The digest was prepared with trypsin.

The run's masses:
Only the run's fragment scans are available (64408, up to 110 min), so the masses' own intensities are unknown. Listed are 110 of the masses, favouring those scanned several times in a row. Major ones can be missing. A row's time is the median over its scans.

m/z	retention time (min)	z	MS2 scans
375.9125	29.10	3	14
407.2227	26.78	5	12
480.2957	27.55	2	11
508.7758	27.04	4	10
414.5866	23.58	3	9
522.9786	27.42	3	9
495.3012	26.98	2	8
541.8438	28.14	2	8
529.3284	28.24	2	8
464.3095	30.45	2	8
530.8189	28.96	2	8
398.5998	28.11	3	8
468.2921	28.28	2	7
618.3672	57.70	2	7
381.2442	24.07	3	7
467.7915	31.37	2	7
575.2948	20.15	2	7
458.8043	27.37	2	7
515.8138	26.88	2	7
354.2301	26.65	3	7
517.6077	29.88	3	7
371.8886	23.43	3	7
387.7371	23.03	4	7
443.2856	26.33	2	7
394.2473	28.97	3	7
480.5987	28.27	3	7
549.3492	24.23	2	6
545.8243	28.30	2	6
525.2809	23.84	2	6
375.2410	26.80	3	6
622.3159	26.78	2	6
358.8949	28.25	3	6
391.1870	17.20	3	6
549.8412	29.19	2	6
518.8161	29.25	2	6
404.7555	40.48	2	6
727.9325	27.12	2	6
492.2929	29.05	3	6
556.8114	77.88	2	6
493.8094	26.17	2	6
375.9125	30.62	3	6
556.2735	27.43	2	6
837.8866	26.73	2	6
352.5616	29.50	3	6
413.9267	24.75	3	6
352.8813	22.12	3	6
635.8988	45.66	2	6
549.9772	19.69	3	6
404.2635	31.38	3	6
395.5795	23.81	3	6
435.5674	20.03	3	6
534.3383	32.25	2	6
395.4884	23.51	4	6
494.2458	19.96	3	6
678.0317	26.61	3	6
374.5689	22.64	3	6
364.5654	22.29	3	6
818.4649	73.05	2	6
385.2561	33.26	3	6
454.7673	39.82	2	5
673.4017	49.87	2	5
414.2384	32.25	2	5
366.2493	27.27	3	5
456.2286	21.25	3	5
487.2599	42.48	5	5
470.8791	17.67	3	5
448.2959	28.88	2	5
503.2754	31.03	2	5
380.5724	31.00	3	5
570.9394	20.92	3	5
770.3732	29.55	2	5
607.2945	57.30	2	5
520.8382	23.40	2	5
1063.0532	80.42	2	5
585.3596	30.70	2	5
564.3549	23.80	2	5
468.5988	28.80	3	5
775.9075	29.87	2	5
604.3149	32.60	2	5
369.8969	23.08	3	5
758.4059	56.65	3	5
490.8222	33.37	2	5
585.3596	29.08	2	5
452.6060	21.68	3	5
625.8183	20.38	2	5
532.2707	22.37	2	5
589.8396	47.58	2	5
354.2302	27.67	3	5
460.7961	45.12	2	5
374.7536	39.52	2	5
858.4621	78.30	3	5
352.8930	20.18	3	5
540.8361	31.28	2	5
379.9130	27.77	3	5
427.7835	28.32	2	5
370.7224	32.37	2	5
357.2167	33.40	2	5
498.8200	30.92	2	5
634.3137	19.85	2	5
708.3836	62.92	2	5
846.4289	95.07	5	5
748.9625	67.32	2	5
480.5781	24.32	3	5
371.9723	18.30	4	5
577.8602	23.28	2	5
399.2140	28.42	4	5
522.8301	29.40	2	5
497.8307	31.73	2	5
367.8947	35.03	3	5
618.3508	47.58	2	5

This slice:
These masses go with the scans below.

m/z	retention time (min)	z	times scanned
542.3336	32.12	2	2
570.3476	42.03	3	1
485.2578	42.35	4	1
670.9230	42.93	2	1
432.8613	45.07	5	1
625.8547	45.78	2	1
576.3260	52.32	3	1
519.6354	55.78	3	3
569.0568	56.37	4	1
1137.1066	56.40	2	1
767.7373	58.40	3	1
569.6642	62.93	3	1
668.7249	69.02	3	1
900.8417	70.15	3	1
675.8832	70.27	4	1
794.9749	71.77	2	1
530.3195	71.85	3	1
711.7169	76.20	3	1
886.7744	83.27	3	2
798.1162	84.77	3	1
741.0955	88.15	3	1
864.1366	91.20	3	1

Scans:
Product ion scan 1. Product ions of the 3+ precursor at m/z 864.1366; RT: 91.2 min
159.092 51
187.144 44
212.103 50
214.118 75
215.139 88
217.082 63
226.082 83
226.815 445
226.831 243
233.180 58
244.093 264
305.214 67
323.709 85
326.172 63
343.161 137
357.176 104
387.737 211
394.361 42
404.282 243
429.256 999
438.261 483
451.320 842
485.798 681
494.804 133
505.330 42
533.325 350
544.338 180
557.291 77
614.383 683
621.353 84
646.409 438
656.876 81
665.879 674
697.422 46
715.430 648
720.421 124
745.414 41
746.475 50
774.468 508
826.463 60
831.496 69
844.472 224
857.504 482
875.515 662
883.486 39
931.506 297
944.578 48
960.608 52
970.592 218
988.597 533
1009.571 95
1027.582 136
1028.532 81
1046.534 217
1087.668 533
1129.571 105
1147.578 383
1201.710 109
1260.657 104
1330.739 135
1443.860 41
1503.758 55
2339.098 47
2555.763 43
Candidate sequences: {"[TMTpro]-VELQTLVNEITDSETYK[TMTpro]": "high, 90%"}
Assignments:
451.320	y1
614.383	y2
715.430	y3
844.472	y4
931.506	y5
1046.534	y6
1147.578	y7
1260.657	y8
1503.758	y10
404.282	b1
533.325	b2
646.409	b3
774.468	b4
875.515	b5
988.597	b6
1087.668	b7
1201.710	b8
697.422	y3-H2O
826.463	y4-H2O
1129.571	y7-H2O
857.504	b5-H2O
970.592	b6-H2O
505.330	a2
746.475	a4
960.608	a6
187.144	internal TL-CO
214.118	internal VN
215.139	internal TL
217.082	internal TD
226.082	internal NE-H2O
244.093	internal NE
343.161	internal VNE
357.176	internal NEI
305.214	tag ion

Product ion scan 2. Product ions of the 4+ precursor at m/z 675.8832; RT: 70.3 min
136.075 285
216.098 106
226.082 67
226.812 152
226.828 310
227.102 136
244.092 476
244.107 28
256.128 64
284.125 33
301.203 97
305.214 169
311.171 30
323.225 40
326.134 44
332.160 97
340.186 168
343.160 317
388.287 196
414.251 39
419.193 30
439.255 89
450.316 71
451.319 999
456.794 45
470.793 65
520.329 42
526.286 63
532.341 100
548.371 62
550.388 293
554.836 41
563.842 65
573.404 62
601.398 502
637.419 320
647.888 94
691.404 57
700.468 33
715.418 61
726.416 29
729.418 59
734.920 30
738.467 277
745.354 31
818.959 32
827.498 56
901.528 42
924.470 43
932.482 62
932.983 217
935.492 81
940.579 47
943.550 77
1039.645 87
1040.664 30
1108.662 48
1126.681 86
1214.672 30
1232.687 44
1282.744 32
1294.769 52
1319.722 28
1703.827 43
Candidate sequences: {"NEVPAK[TMTpro]PELVSPAYYTSVK[TMTpro]": "very high, 99%"}
Assignments:
451.319	y1
550.388	y2
637.419	y3
738.467	y4
901.528	y5
1232.687	y8
1319.722	y9
244.092	b2
343.160	b3
943.550	b6
1282.744	b9
691.404	b10++
734.920	b11++
818.959	b13++
1214.672	y8-H2O
226.082	b2-H2O
326.134	b3-NH3
216.098	a2
227.102	internal PE
256.128	internal SPA
332.160	internal PAY
340.186	internal PEL
419.193	internal SPAY
439.255	internal PELV
526.286	internal PELVS
601.398	internal PAK[TMTpro]
700.468	internal VPAK[TMTpro]
827.498	internal PAK[TMTpro]PE
940.579	internal PAK[TMTpro]PEL
136.075	imm Y
305.214	tag ion

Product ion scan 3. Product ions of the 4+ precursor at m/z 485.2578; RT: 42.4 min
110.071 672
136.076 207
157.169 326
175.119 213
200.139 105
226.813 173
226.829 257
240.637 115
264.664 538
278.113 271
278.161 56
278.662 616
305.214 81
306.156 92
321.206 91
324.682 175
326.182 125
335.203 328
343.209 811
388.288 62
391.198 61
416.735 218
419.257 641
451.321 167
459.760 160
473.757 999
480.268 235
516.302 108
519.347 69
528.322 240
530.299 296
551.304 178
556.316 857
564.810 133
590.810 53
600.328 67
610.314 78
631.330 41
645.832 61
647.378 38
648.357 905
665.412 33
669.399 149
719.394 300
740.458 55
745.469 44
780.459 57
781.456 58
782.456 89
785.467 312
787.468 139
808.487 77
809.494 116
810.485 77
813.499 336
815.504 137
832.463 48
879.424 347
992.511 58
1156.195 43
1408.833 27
Candidate sequences: {"[TMTpro]-GGHIYNIC[Carbamidomethyl]APAHPAR": "very high, 99%"}
Assignments:
175.119	y1
343.209	y3
480.268	y4
240.637	y4++
551.304	y5
648.357	y6
324.682	y6++
719.394	y7
879.424	y8
992.511	y9
419.257	b2
556.316	b3
278.662	b3++
669.399	b4
335.203	b4++
832.463	b5
416.735	b5++
473.757	b6++
530.299	b7++
610.314	b8++
645.832	b9++
326.182	y3-NH3
631.330	y6-NH3
528.322	a3
278.113	internal YN
306.156	internal PAH
391.198	internal IYN
110.071	imm H
136.076	imm Y
305.214	tag ion

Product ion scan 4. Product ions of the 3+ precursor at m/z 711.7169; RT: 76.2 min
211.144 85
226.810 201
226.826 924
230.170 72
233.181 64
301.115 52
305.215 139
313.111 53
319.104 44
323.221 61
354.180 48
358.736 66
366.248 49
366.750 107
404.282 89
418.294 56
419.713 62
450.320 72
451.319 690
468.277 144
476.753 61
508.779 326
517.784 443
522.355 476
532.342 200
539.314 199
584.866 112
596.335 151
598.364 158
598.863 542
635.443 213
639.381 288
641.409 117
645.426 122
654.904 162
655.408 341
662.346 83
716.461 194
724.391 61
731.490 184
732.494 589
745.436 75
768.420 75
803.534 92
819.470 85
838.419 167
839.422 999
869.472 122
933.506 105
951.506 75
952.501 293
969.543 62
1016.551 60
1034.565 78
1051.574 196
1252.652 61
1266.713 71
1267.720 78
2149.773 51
Candidate sequences: {"[TMTpro]-VQIACNTMVTEGMK[TMTpro]": "very high, 99%"}
Assignments:
451.319	y1
639.381	y3
768.420	y4
869.472	y5
404.282	b1
532.342	b2
645.426	b3
716.461	b4
819.470	b5
933.506	b6
1034.565	b7
951.506	y6-NH3
1016.551	b7-H2O
319.104	internal CNT
305.215	tag ion

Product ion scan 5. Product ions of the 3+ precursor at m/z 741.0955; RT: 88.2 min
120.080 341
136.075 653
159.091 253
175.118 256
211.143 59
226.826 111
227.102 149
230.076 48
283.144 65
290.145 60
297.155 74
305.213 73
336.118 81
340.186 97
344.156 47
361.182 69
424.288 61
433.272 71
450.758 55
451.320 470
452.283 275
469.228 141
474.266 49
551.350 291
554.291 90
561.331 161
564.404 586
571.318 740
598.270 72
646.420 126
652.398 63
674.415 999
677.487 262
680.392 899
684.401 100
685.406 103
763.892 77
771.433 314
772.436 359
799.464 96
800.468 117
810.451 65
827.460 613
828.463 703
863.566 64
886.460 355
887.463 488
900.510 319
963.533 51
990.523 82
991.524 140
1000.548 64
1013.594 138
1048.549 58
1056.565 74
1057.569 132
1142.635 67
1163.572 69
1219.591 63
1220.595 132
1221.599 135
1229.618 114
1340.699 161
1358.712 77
Candidate sequences: {"[TMTpro]-QAGLPELEESWLLK[TMTpro]": "moderate, 75%", "[TMTpro]-QAGLPEIEESWLLK[TMTpro]": "very low, 20%"}
The sequence fits with Ile and with Leu.
Assignments for the first candidate:
451.320	y1
564.404	y2
677.487	y3
863.566	y4
433.272	b1
561.331	b3
674.415	b4
900.510	b6
1013.594	b7
1142.635	b8
1358.712	b10
1340.699	b10-H2O
646.420	a4
340.186	internal LPE
469.228	internal PELE
598.270	internal PELEE
159.091	imm W
305.213	tag ion
Another precursor seems to contribute: [TMTpro]-FVEFYGDGLDSLPLADR (3+, m/z 740.05): y1 175.118, y2 290.145, y3 361.182, y4 474.266, b2 551.350, y5 571.318, b3 680.392, y6 684.401, y7 771.433, b4 827.460, y8 886.460, b5 990.523, y10 1056.565, b8 1219.591

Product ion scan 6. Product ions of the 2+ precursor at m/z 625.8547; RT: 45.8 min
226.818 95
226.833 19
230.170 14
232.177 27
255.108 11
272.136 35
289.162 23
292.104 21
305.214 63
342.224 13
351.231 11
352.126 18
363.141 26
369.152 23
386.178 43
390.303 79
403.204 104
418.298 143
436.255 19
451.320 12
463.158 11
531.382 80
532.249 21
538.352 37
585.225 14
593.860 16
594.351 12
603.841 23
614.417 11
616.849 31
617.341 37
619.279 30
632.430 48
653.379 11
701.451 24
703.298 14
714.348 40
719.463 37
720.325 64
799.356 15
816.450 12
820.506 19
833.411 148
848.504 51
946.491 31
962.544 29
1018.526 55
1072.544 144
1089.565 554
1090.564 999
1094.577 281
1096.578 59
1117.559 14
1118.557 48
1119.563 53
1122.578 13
Candidate sequences: {"[TMTpro]-ILTSENNR": "very high, 99%"}
Assignments:
289.162	y2
403.204	y3
532.249	y4
619.279	y5
720.325	y6
833.411	y7
418.298	b1
531.382	b2
632.430	b3
719.463	b4
848.504	b5
962.544	b6
272.136	y2-NH3
386.178	y3-NH3
703.298	y6-NH3
614.417	b3-H2O
701.451	b4-H2O
390.303	a1
820.506	a5
616.849	precursor-H2O++
617.341	precursor-NH3++
305.214	tag ion

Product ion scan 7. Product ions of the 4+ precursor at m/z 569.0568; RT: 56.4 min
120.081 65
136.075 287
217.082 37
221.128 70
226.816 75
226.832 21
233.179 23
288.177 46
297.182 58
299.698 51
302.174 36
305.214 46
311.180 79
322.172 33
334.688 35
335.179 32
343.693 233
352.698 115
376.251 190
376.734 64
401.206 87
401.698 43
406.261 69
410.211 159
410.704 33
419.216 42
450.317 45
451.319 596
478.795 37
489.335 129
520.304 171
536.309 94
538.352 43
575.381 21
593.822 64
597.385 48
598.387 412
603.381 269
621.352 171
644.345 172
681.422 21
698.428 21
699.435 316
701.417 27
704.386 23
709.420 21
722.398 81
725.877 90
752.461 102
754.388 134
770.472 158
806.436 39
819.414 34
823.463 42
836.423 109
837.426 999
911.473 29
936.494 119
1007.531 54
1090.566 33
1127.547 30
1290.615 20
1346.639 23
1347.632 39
Candidate sequences: {"[TMTpro]-AINYGYTDDRVYSK[TMTpro]": "very high, 99%"}
Assignments:
451.319	y1
538.352	y2
701.417	y3
478.795	y5++
536.309	y6++
593.822	y7++
644.345	y8++
725.877	y9++
754.388	y10++
376.251	b1
489.335	b2
603.381	b3
823.463	b5
806.436	b5-NH3
575.381	a3
136.075	imm Y
305.214	tag ion

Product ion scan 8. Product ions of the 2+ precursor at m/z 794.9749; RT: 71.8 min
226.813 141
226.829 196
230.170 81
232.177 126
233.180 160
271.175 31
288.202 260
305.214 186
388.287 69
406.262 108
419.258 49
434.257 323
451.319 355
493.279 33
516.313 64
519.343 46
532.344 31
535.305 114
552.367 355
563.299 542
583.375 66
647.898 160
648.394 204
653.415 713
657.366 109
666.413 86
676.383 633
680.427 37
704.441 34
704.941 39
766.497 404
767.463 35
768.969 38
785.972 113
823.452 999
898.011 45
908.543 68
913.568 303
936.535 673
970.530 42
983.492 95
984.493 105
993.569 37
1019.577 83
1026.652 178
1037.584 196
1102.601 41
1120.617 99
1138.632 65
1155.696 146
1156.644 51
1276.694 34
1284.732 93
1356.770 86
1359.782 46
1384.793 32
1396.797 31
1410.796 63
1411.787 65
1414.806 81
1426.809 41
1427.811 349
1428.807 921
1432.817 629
Candidate sequences: {"[TMTpro]-EELFITTK[TMTpro]": "very high, 99%"}
Assignments:
451.319	y1
552.367	y2
653.415	y3
766.497	y4
913.568	y5
1026.652	y6
1155.696	y7
434.257	b1
563.299	b2
676.383	b3
823.452	b4
936.535	b5
1037.584	b6
1138.632	b7
1019.577	b6-H2O
1120.617	b7-H2O
406.262	a1
535.305	a2
648.394	a3
908.543	a5
785.972	precursor-H2O++
305.214	tag ion

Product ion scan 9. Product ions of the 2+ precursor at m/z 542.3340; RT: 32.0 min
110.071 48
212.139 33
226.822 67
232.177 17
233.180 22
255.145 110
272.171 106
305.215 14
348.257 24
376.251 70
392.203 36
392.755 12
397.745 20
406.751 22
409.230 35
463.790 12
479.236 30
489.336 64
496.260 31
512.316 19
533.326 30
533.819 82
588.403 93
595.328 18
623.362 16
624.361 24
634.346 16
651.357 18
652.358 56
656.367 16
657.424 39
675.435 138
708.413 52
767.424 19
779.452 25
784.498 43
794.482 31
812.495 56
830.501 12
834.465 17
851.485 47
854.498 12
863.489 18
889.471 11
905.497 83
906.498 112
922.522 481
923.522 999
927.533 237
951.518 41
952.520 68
Candidate sequences: {"[TMTpro]-ALVSHPR": "very high, 99%"}
Assignments:
272.171	y2
409.230	y3
496.260	y4
595.328	y5
708.413	y6
376.251	b1
489.336	b2
588.403	b3
675.435	b4
812.495	b5
406.751	b5++
255.145	y2-NH3
392.203	y3-NH3
479.236	y4-NH3
657.424	b4-H2O
794.482	b5-H2O
397.745	b5-H2O++
348.257	a1
784.498	a5
533.326	precursor-H2O++
533.819	precursor-NH3++
110.071	imm H
305.215	tag ion

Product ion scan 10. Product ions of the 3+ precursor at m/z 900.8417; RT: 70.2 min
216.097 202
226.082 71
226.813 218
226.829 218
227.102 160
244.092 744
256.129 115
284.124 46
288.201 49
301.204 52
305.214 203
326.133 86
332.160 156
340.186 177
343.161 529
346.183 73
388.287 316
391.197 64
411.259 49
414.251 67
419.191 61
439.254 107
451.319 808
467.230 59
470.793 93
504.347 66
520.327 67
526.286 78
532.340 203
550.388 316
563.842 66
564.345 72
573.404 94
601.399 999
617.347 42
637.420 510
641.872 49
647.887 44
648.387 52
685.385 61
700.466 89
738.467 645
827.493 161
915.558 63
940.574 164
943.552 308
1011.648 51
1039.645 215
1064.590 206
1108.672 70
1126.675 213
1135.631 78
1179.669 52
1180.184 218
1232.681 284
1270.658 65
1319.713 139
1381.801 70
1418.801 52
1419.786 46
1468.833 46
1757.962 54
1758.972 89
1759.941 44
Same neutral mass as scan 2, in a different charge state and at about the same time. The peaks in common include that scan's b3, b6, y1, y2, y3, y4, y8 and y9.
Candidate sequences: {"NEVPAK[TMTpro]PELVSPAYYTSVK[TMTpro]": "very high, 99%"}
Assignments:
451.319	y1
550.388	y2
637.420	y3
738.467	y4
1064.590	y6
1135.631	y7
1232.681	y8
1319.713	y9
1757.962	y13
1179.669	y16++
244.092	b2
343.161	b3
943.552	b6
641.872	b9++
1381.801	b10
1468.833	b11
226.082	b2-H2O
326.133	b3-NH3
216.097	a2
915.558	a6
227.102	internal PE
256.129	internal SPA
332.160	internal PAY
340.186	internal PEL
419.191	internal SPAY
439.254	internal PELV
504.347	internal AK[TMTpro]
526.286	internal PELVS
601.399	internal PAK[TMTpro]
700.466	internal VPAK[TMTpro]
827.493	internal PAK[TMTpro]PE
940.574	internal PAK[TMTpro]PEL
305.214	tag ion
1758.972	y13 isotope

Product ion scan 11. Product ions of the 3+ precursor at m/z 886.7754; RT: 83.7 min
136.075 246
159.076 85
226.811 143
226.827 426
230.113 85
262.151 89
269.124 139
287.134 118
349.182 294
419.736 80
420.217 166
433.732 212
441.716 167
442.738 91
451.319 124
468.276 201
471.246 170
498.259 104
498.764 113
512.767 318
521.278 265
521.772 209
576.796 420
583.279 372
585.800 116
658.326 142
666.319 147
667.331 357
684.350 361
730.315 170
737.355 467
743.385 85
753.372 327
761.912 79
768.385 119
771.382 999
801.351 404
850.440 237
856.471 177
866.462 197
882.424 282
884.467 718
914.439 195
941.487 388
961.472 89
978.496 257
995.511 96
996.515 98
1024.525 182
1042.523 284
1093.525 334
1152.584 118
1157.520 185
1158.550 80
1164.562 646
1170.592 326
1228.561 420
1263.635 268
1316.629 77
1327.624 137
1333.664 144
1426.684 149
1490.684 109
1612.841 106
Candidate sequences: {"[TMTpro]-YTDTVGTQYVADQLAMYASTR": "high, 90%"}
Assignments:
468.276	b1
684.350	b3
884.467	b5
941.487	b6
1170.592	b8
1333.664	b9
866.462	b5-H2O
1024.525	b7-H2O
1152.584	b8-H2O
1316.629	b9-NH3
856.471	a5
269.124	internal GTQ-H2O
287.134	internal GTQ
136.075	imm Y

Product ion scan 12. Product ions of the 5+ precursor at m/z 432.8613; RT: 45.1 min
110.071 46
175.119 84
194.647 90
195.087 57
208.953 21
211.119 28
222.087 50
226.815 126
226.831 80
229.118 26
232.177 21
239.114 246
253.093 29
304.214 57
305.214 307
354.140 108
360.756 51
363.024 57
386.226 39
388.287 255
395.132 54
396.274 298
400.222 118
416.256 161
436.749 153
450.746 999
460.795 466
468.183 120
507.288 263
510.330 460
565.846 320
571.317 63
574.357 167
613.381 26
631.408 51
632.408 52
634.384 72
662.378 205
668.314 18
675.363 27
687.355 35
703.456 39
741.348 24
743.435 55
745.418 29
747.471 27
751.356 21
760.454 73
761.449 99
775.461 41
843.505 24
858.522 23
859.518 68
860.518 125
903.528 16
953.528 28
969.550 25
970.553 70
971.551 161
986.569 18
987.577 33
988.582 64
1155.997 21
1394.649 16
Candidate sequences: {"THDNK[TMTpro]LQVEAIK[TMTpro]R": "very high, 99%"}
Assignments:
175.119	y1
304.214	y2++
360.756	y3++
396.274	y4++
460.795	y5++
510.330	y6++
574.357	y7++
239.114	b2
354.140	b3
468.183	b4
450.746	b5++
507.288	b6++
571.317	b7++
565.846	y7-NH3++
211.119	a2
229.118	internal VE
253.093	internal HD
662.378	internal DNK[TMTpro]
775.461	internal DNK[TMTpro]L
110.071	imm H
305.214	tag ion

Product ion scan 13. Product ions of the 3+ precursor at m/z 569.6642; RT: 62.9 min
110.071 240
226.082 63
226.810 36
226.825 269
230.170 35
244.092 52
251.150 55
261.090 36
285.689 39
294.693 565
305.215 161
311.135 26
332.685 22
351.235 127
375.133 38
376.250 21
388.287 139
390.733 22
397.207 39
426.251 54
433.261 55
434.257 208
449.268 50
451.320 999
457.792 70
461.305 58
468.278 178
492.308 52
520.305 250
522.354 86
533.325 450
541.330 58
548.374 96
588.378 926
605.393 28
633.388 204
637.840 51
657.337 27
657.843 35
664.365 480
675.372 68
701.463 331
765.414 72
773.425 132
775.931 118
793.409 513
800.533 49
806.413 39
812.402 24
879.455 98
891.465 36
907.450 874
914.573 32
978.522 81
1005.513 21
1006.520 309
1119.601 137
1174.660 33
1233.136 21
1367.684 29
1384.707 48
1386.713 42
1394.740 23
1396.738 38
Candidate sequences: {"[TMTpro]-EVMENVLHK[TMTpro]": "very high, 99%"}
Assignments:
451.320	y1
588.378	y2
294.693	y2++
701.463	y3
351.235	y3++
800.533	y4
914.573	y5
457.792	y5++
1174.660	y7
434.257	b1
533.325	b2
664.365	b3
793.409	b4
907.450	b5
1006.520	b6
1119.601	b7
765.414	a4
879.455	a5
978.522	a6
226.082	internal EN-H2O
244.092	internal EN
251.150	internal LH
261.090	internal ME
375.133	internal MEN
110.071	imm H
305.215	tag ion

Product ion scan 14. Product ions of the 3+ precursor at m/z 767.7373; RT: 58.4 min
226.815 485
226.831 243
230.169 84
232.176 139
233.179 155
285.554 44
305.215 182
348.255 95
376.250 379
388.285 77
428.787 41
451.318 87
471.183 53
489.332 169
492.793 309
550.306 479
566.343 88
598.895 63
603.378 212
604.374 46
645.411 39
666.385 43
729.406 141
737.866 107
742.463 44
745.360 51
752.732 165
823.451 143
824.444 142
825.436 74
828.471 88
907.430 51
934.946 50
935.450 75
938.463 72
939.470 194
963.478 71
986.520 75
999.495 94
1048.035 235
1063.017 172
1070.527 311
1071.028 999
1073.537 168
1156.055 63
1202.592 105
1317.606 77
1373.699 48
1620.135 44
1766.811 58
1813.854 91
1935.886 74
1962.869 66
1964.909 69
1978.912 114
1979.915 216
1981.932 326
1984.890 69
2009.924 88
Against scan 7, the neutral mass is about 27.99 Da heavier. Recurring here: scan 7's b1, b2, b3, b5 and y1. Moved by the same mass, divided by the ion's charge: scan 7's y2 to 566.343, y3 to 729.406, y5++ to 492.793, y6++ to 550.306.
Candidate sequences: {"[TMTpro]-AINYGYTDDRVYS[Formyl]K[TMTpro]": "high, 90%"}
Assignments:
451.318	y1
566.343	y2
729.406	y3
828.471	y4
492.793	y5++
550.306	y6++
963.478	y13++
376.250	b1
489.332	b2
603.378	b3
823.451	b5
986.520	b6
1202.592	b8
1317.606	b9
1070.527	b7-NH3
348.255	a1
305.215	tag ion

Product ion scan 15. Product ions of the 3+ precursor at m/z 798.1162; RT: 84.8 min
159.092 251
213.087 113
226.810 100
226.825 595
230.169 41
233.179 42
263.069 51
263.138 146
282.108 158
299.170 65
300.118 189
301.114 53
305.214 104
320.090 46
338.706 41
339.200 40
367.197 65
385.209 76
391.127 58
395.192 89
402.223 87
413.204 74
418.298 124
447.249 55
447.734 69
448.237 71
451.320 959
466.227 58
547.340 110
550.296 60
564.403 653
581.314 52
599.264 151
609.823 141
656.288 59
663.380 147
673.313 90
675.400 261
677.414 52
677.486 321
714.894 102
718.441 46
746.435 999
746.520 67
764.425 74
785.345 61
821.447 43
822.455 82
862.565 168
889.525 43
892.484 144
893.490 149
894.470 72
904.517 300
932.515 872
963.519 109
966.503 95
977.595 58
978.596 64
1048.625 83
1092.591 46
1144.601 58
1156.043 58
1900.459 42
Candidate sequences: {"[TMTpro]-LEQAWPDSLADGQLIK[TMTpro]": "very high, 99%"}
Assignments:
451.320	y1
564.403	y2
677.486	y3
862.565	y5
977.595	y6
1048.625	y7
418.298	b1
547.340	b2
675.400	b3
746.435	b4
932.515	b5
1144.601	b7
718.441	a4
904.517	a5
213.087	internal PD
282.108	internal PDS-H2O
299.170	internal GQL
300.118	internal PDS
301.114	internal DGQ
413.204	internal PDSL
599.264	internal PDSLAD
159.092	imm W
305.214	tag ion
978.596	y6 isotope

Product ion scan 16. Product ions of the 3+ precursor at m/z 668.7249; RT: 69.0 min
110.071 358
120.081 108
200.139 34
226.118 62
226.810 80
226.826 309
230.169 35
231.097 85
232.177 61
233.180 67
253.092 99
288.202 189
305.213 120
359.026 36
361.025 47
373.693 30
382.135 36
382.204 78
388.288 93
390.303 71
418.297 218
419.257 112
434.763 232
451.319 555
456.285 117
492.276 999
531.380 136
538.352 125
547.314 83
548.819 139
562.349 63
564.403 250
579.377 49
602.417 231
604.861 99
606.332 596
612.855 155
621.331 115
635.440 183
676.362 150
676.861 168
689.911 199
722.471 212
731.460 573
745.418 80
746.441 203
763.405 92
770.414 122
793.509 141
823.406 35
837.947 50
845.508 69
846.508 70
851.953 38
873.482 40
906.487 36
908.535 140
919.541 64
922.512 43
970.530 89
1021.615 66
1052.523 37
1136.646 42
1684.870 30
Candidate sequences: {"[TMTpro]-LLAEHN[Deamidated]LDASAIK[TMTpro]": "very high, 99%"}
Assignments:
451.319	y1
564.403	y2
635.440	y3
722.471	y4
793.509	y5
908.535	y6
1021.615	y7
1136.646	y8
418.297	b1
531.380	b2
602.417	b3
731.460	b4
434.763	b5++
492.276	b6++
548.819	b7++
606.332	b8++
676.362	b10-H2O++
390.303	a1
253.092	internal HN[Deamidated]
382.135	internal EHN[Deamidated]
110.071	imm H
305.213	tag ion
676.861	b10-H2O++ isotope

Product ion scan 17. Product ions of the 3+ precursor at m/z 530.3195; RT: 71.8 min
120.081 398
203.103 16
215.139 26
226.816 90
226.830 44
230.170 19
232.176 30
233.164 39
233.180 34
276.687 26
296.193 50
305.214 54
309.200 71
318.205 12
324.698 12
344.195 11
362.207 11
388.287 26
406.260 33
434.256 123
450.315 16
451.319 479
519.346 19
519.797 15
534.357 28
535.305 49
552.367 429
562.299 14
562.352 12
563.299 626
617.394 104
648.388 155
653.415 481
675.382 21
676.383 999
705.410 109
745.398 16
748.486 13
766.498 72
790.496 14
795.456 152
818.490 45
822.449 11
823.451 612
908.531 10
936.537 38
The same neutral mass as scan 8, in a different charge state and at about the same time. The peaks in common include that scan's b2, b3, b4, b5, y1, y2, y3 and y4.
Candidate sequences: {"[TMTpro]-EELFITTK[TMTpro]": "very high, 99%"}
Assignments:
451.319	y1
552.367	y2
276.687	y2++
653.415	y3
766.498	y4
434.256	b1
563.299	b2
676.383	b3
823.451	b4
936.537	b5
534.357	y2-H2O
318.205	y3-H2O++
748.486	y4-H2O
406.260	a1
535.305	a2
648.388	a3
795.456	a4
203.103	internal TT
215.139	internal IT
344.195	internal FIT-H2O
362.207	internal FIT
120.081	imm F
305.214	tag ion

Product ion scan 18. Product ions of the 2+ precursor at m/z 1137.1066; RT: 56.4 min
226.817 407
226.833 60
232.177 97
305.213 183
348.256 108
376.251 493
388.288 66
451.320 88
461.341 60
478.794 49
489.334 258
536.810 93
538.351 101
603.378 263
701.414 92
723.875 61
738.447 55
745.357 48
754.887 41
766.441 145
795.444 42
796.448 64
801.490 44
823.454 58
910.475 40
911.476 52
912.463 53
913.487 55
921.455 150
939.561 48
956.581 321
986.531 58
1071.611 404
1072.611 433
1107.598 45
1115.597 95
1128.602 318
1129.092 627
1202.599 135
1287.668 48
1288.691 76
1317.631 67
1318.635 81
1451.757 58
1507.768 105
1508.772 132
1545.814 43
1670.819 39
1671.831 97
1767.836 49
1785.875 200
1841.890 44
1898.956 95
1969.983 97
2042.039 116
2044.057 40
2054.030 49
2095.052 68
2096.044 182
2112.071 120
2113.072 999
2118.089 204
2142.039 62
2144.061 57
Same neutral mass as scan 7, in a different charge state and at about the same time. Shared peaks include that scan's b1, b2, b3, b5, y1, y2 and y3.
Candidate sequences: {"[TMTpro]-AINYGYTDDRVYSK[TMTpro]": "very high, 99%"}
Assignments:
451.320	y1
538.351	y2
701.414	y3
956.581	y5
1071.611	y6
1507.768	y10
1670.819	y11
376.251	b1
489.334	b2
603.378	b3
766.441	b4
823.454	b5
986.531	b6
1202.599	b8
1317.631	b9
939.561	y5-NH3
1767.836	y12-NH3
348.256	a1
461.341	a2
738.447	a4
1128.602	precursor-NH3++
305.213	tag ion
1072.611	y6 isotope
1318.635	b9 isotope
1508.772	y10 isotope

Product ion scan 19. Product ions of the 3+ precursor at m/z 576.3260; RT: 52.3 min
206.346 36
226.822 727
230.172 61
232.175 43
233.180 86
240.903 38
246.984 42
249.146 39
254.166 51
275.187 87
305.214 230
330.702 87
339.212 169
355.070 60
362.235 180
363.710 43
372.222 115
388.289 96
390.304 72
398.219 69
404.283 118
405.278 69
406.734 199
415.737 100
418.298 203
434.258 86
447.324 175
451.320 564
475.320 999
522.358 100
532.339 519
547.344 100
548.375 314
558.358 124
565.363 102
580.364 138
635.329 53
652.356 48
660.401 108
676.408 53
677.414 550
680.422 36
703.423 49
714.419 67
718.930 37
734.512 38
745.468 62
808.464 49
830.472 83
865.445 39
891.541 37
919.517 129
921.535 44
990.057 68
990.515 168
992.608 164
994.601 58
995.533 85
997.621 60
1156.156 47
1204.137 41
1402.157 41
Candidate sequences: {"[TMTpro]-INQTSAMPEK[TMTpro]": "very high, 99%"}
Assignments:
451.320	y1
580.364	y2
677.414	y3
339.212	y3++
418.298	b1
532.339	b2
660.401	b3
919.517	b6
330.702	y3-NH3++
830.472	b5-H2O
390.304	a1
305.214	tag ion

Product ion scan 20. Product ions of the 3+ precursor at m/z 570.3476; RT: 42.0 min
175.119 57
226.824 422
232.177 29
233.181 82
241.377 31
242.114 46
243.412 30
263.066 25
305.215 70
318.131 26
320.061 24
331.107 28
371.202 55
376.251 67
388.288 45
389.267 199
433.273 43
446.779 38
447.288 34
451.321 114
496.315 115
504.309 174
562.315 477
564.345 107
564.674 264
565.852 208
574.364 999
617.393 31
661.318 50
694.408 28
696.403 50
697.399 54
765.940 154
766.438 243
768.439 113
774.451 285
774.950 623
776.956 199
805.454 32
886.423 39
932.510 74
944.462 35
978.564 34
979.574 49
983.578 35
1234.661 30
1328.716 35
Candidate sequences: {"[TMTpro]-AADVRDIGK[TMTpro]R": "moderate, 80%", "other": "very low, 20%"}
Assignments:
175.119	y1
389.267	y4++
446.779	y5++
574.364	y7++
376.251	b1
447.288	b2
562.315	b3
932.510	b6
565.852	y7-NH3++
564.345	precursor-H2O+++
564.674	precursor-NH3+++
371.202	internal DVR
305.215	tag ion

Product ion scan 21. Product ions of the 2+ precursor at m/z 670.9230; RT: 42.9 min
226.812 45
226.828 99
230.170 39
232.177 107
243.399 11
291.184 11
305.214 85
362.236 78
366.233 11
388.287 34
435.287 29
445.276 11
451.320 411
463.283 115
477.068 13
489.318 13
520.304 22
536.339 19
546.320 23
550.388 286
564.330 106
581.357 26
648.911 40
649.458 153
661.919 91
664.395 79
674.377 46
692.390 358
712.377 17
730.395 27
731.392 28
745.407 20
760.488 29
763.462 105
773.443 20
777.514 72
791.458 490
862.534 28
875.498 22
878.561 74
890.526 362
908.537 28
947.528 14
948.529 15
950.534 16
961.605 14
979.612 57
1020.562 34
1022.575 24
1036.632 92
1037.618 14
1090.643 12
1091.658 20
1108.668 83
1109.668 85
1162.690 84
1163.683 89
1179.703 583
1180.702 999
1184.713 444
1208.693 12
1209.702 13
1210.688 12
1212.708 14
Candidate sequences: {"[TMTpro]-GTTQVVK[TMTpro]": "very high, 99%"}
Assignments:
451.320	y1
550.388	y2
649.458	y3
777.514	y4
878.561	y5
979.612	y6
362.236	b1
463.283	b2
564.330	b3
692.390	b4
791.458	b5
890.526	b6
760.488	y4-NH3
961.605	y6-H2O
445.276	b2-H2O
546.320	b3-H2O
674.377	b4-H2O
773.443	b5-H2O
435.287	a2
536.339	a3
664.395	a4
763.462	a5
862.534	a6
661.919	precursor-H2O++
305.214	tag ion

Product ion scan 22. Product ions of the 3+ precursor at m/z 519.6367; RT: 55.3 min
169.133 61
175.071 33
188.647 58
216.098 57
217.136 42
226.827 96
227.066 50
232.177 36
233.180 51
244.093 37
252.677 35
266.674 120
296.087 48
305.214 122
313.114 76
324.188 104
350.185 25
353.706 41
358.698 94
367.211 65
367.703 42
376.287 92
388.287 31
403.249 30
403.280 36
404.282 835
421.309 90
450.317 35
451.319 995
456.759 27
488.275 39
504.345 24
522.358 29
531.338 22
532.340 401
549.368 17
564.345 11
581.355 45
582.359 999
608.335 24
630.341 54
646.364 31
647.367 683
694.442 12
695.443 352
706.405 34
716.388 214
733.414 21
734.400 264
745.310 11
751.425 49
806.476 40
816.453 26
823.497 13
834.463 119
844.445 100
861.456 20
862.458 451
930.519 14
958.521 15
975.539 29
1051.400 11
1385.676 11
Candidate sequences: {"[TMTpro]-VQDSQLMK[TMTpro]": "very high, 99%"}
Assignments:
451.319	y1
582.359	y2
695.443	y3
823.497	y4
404.282	b1
532.340	b2
647.367	b3
734.400	b4
862.458	b5
975.539	b6
564.345	y2-H2O
806.476	y4-NH3
630.341	b3-NH3
716.388	b4-H2O
844.445	b5-H2O
958.521	b6-NH3
376.287	a1
504.345	a2
706.405	a4
834.463	a5
216.098	internal SQ
244.093	internal QD
305.214	tag ion

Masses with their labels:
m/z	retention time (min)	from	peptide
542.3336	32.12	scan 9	[TMTpro]-ALVSHPR
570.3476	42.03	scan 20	[TMTpro]-AADVRDIGK[TMTpro]R (uncertain)
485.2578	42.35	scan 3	[TMTpro]-GGHIYNIC[Carbamidomethyl]APAHPAR
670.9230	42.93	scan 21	[TMTpro]-GTTQVVK[TMTpro]
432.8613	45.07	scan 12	THDNK[TMTpro]LQVEAIK[TMTpro]R
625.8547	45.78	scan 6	[TMTpro]-ILTSENNR
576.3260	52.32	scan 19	[TMTpro]-INQTSAMPEK[TMTpro]
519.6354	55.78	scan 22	[TMTpro]-VQDSQLMK[TMTpro]
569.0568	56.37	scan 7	[TMTpro]-AINYGYTDDRVYSK[TMTpro]
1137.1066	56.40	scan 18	[TMTpro]-AINYGYTDDRVYSK[TMTpro]
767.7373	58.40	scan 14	[TMTpro]-AINYGYTDDRVYS[Formyl]K[TMTpro]
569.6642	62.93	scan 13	[TMTpro]-EVMENVLHK[TMTpro]
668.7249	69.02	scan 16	[TMTpro]-LLAEHN[Deamidated]LDASAIK[TMTpro]
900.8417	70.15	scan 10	NEVPAK[TMTpro]PELVSPAYYTSVK[TMTpro]
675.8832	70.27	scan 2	NEVPAK[TMTpro]PELVSPAYYTSVK[TMTpro]
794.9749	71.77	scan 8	[TMTpro]-EELFITTK[TMTpro]
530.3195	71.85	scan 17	[TMTpro]-EELFITTK[TMTpro]
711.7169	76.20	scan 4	[TMTpro]-VQIACNTMVTEGMK[TMTpro]
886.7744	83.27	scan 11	[TMTpro]-YTDTVGTQYVADQLAMYASTR
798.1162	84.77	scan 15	[TMTpro]-LEQAWPDSLADGQLIK[TMTpro]
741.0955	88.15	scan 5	[TMTpro]-QAGLPELEESWLLK[TMTpro] (I or L uncertain)
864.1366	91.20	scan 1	[TMTpro]-VELQTLVNEITDSETYK[TMTpro]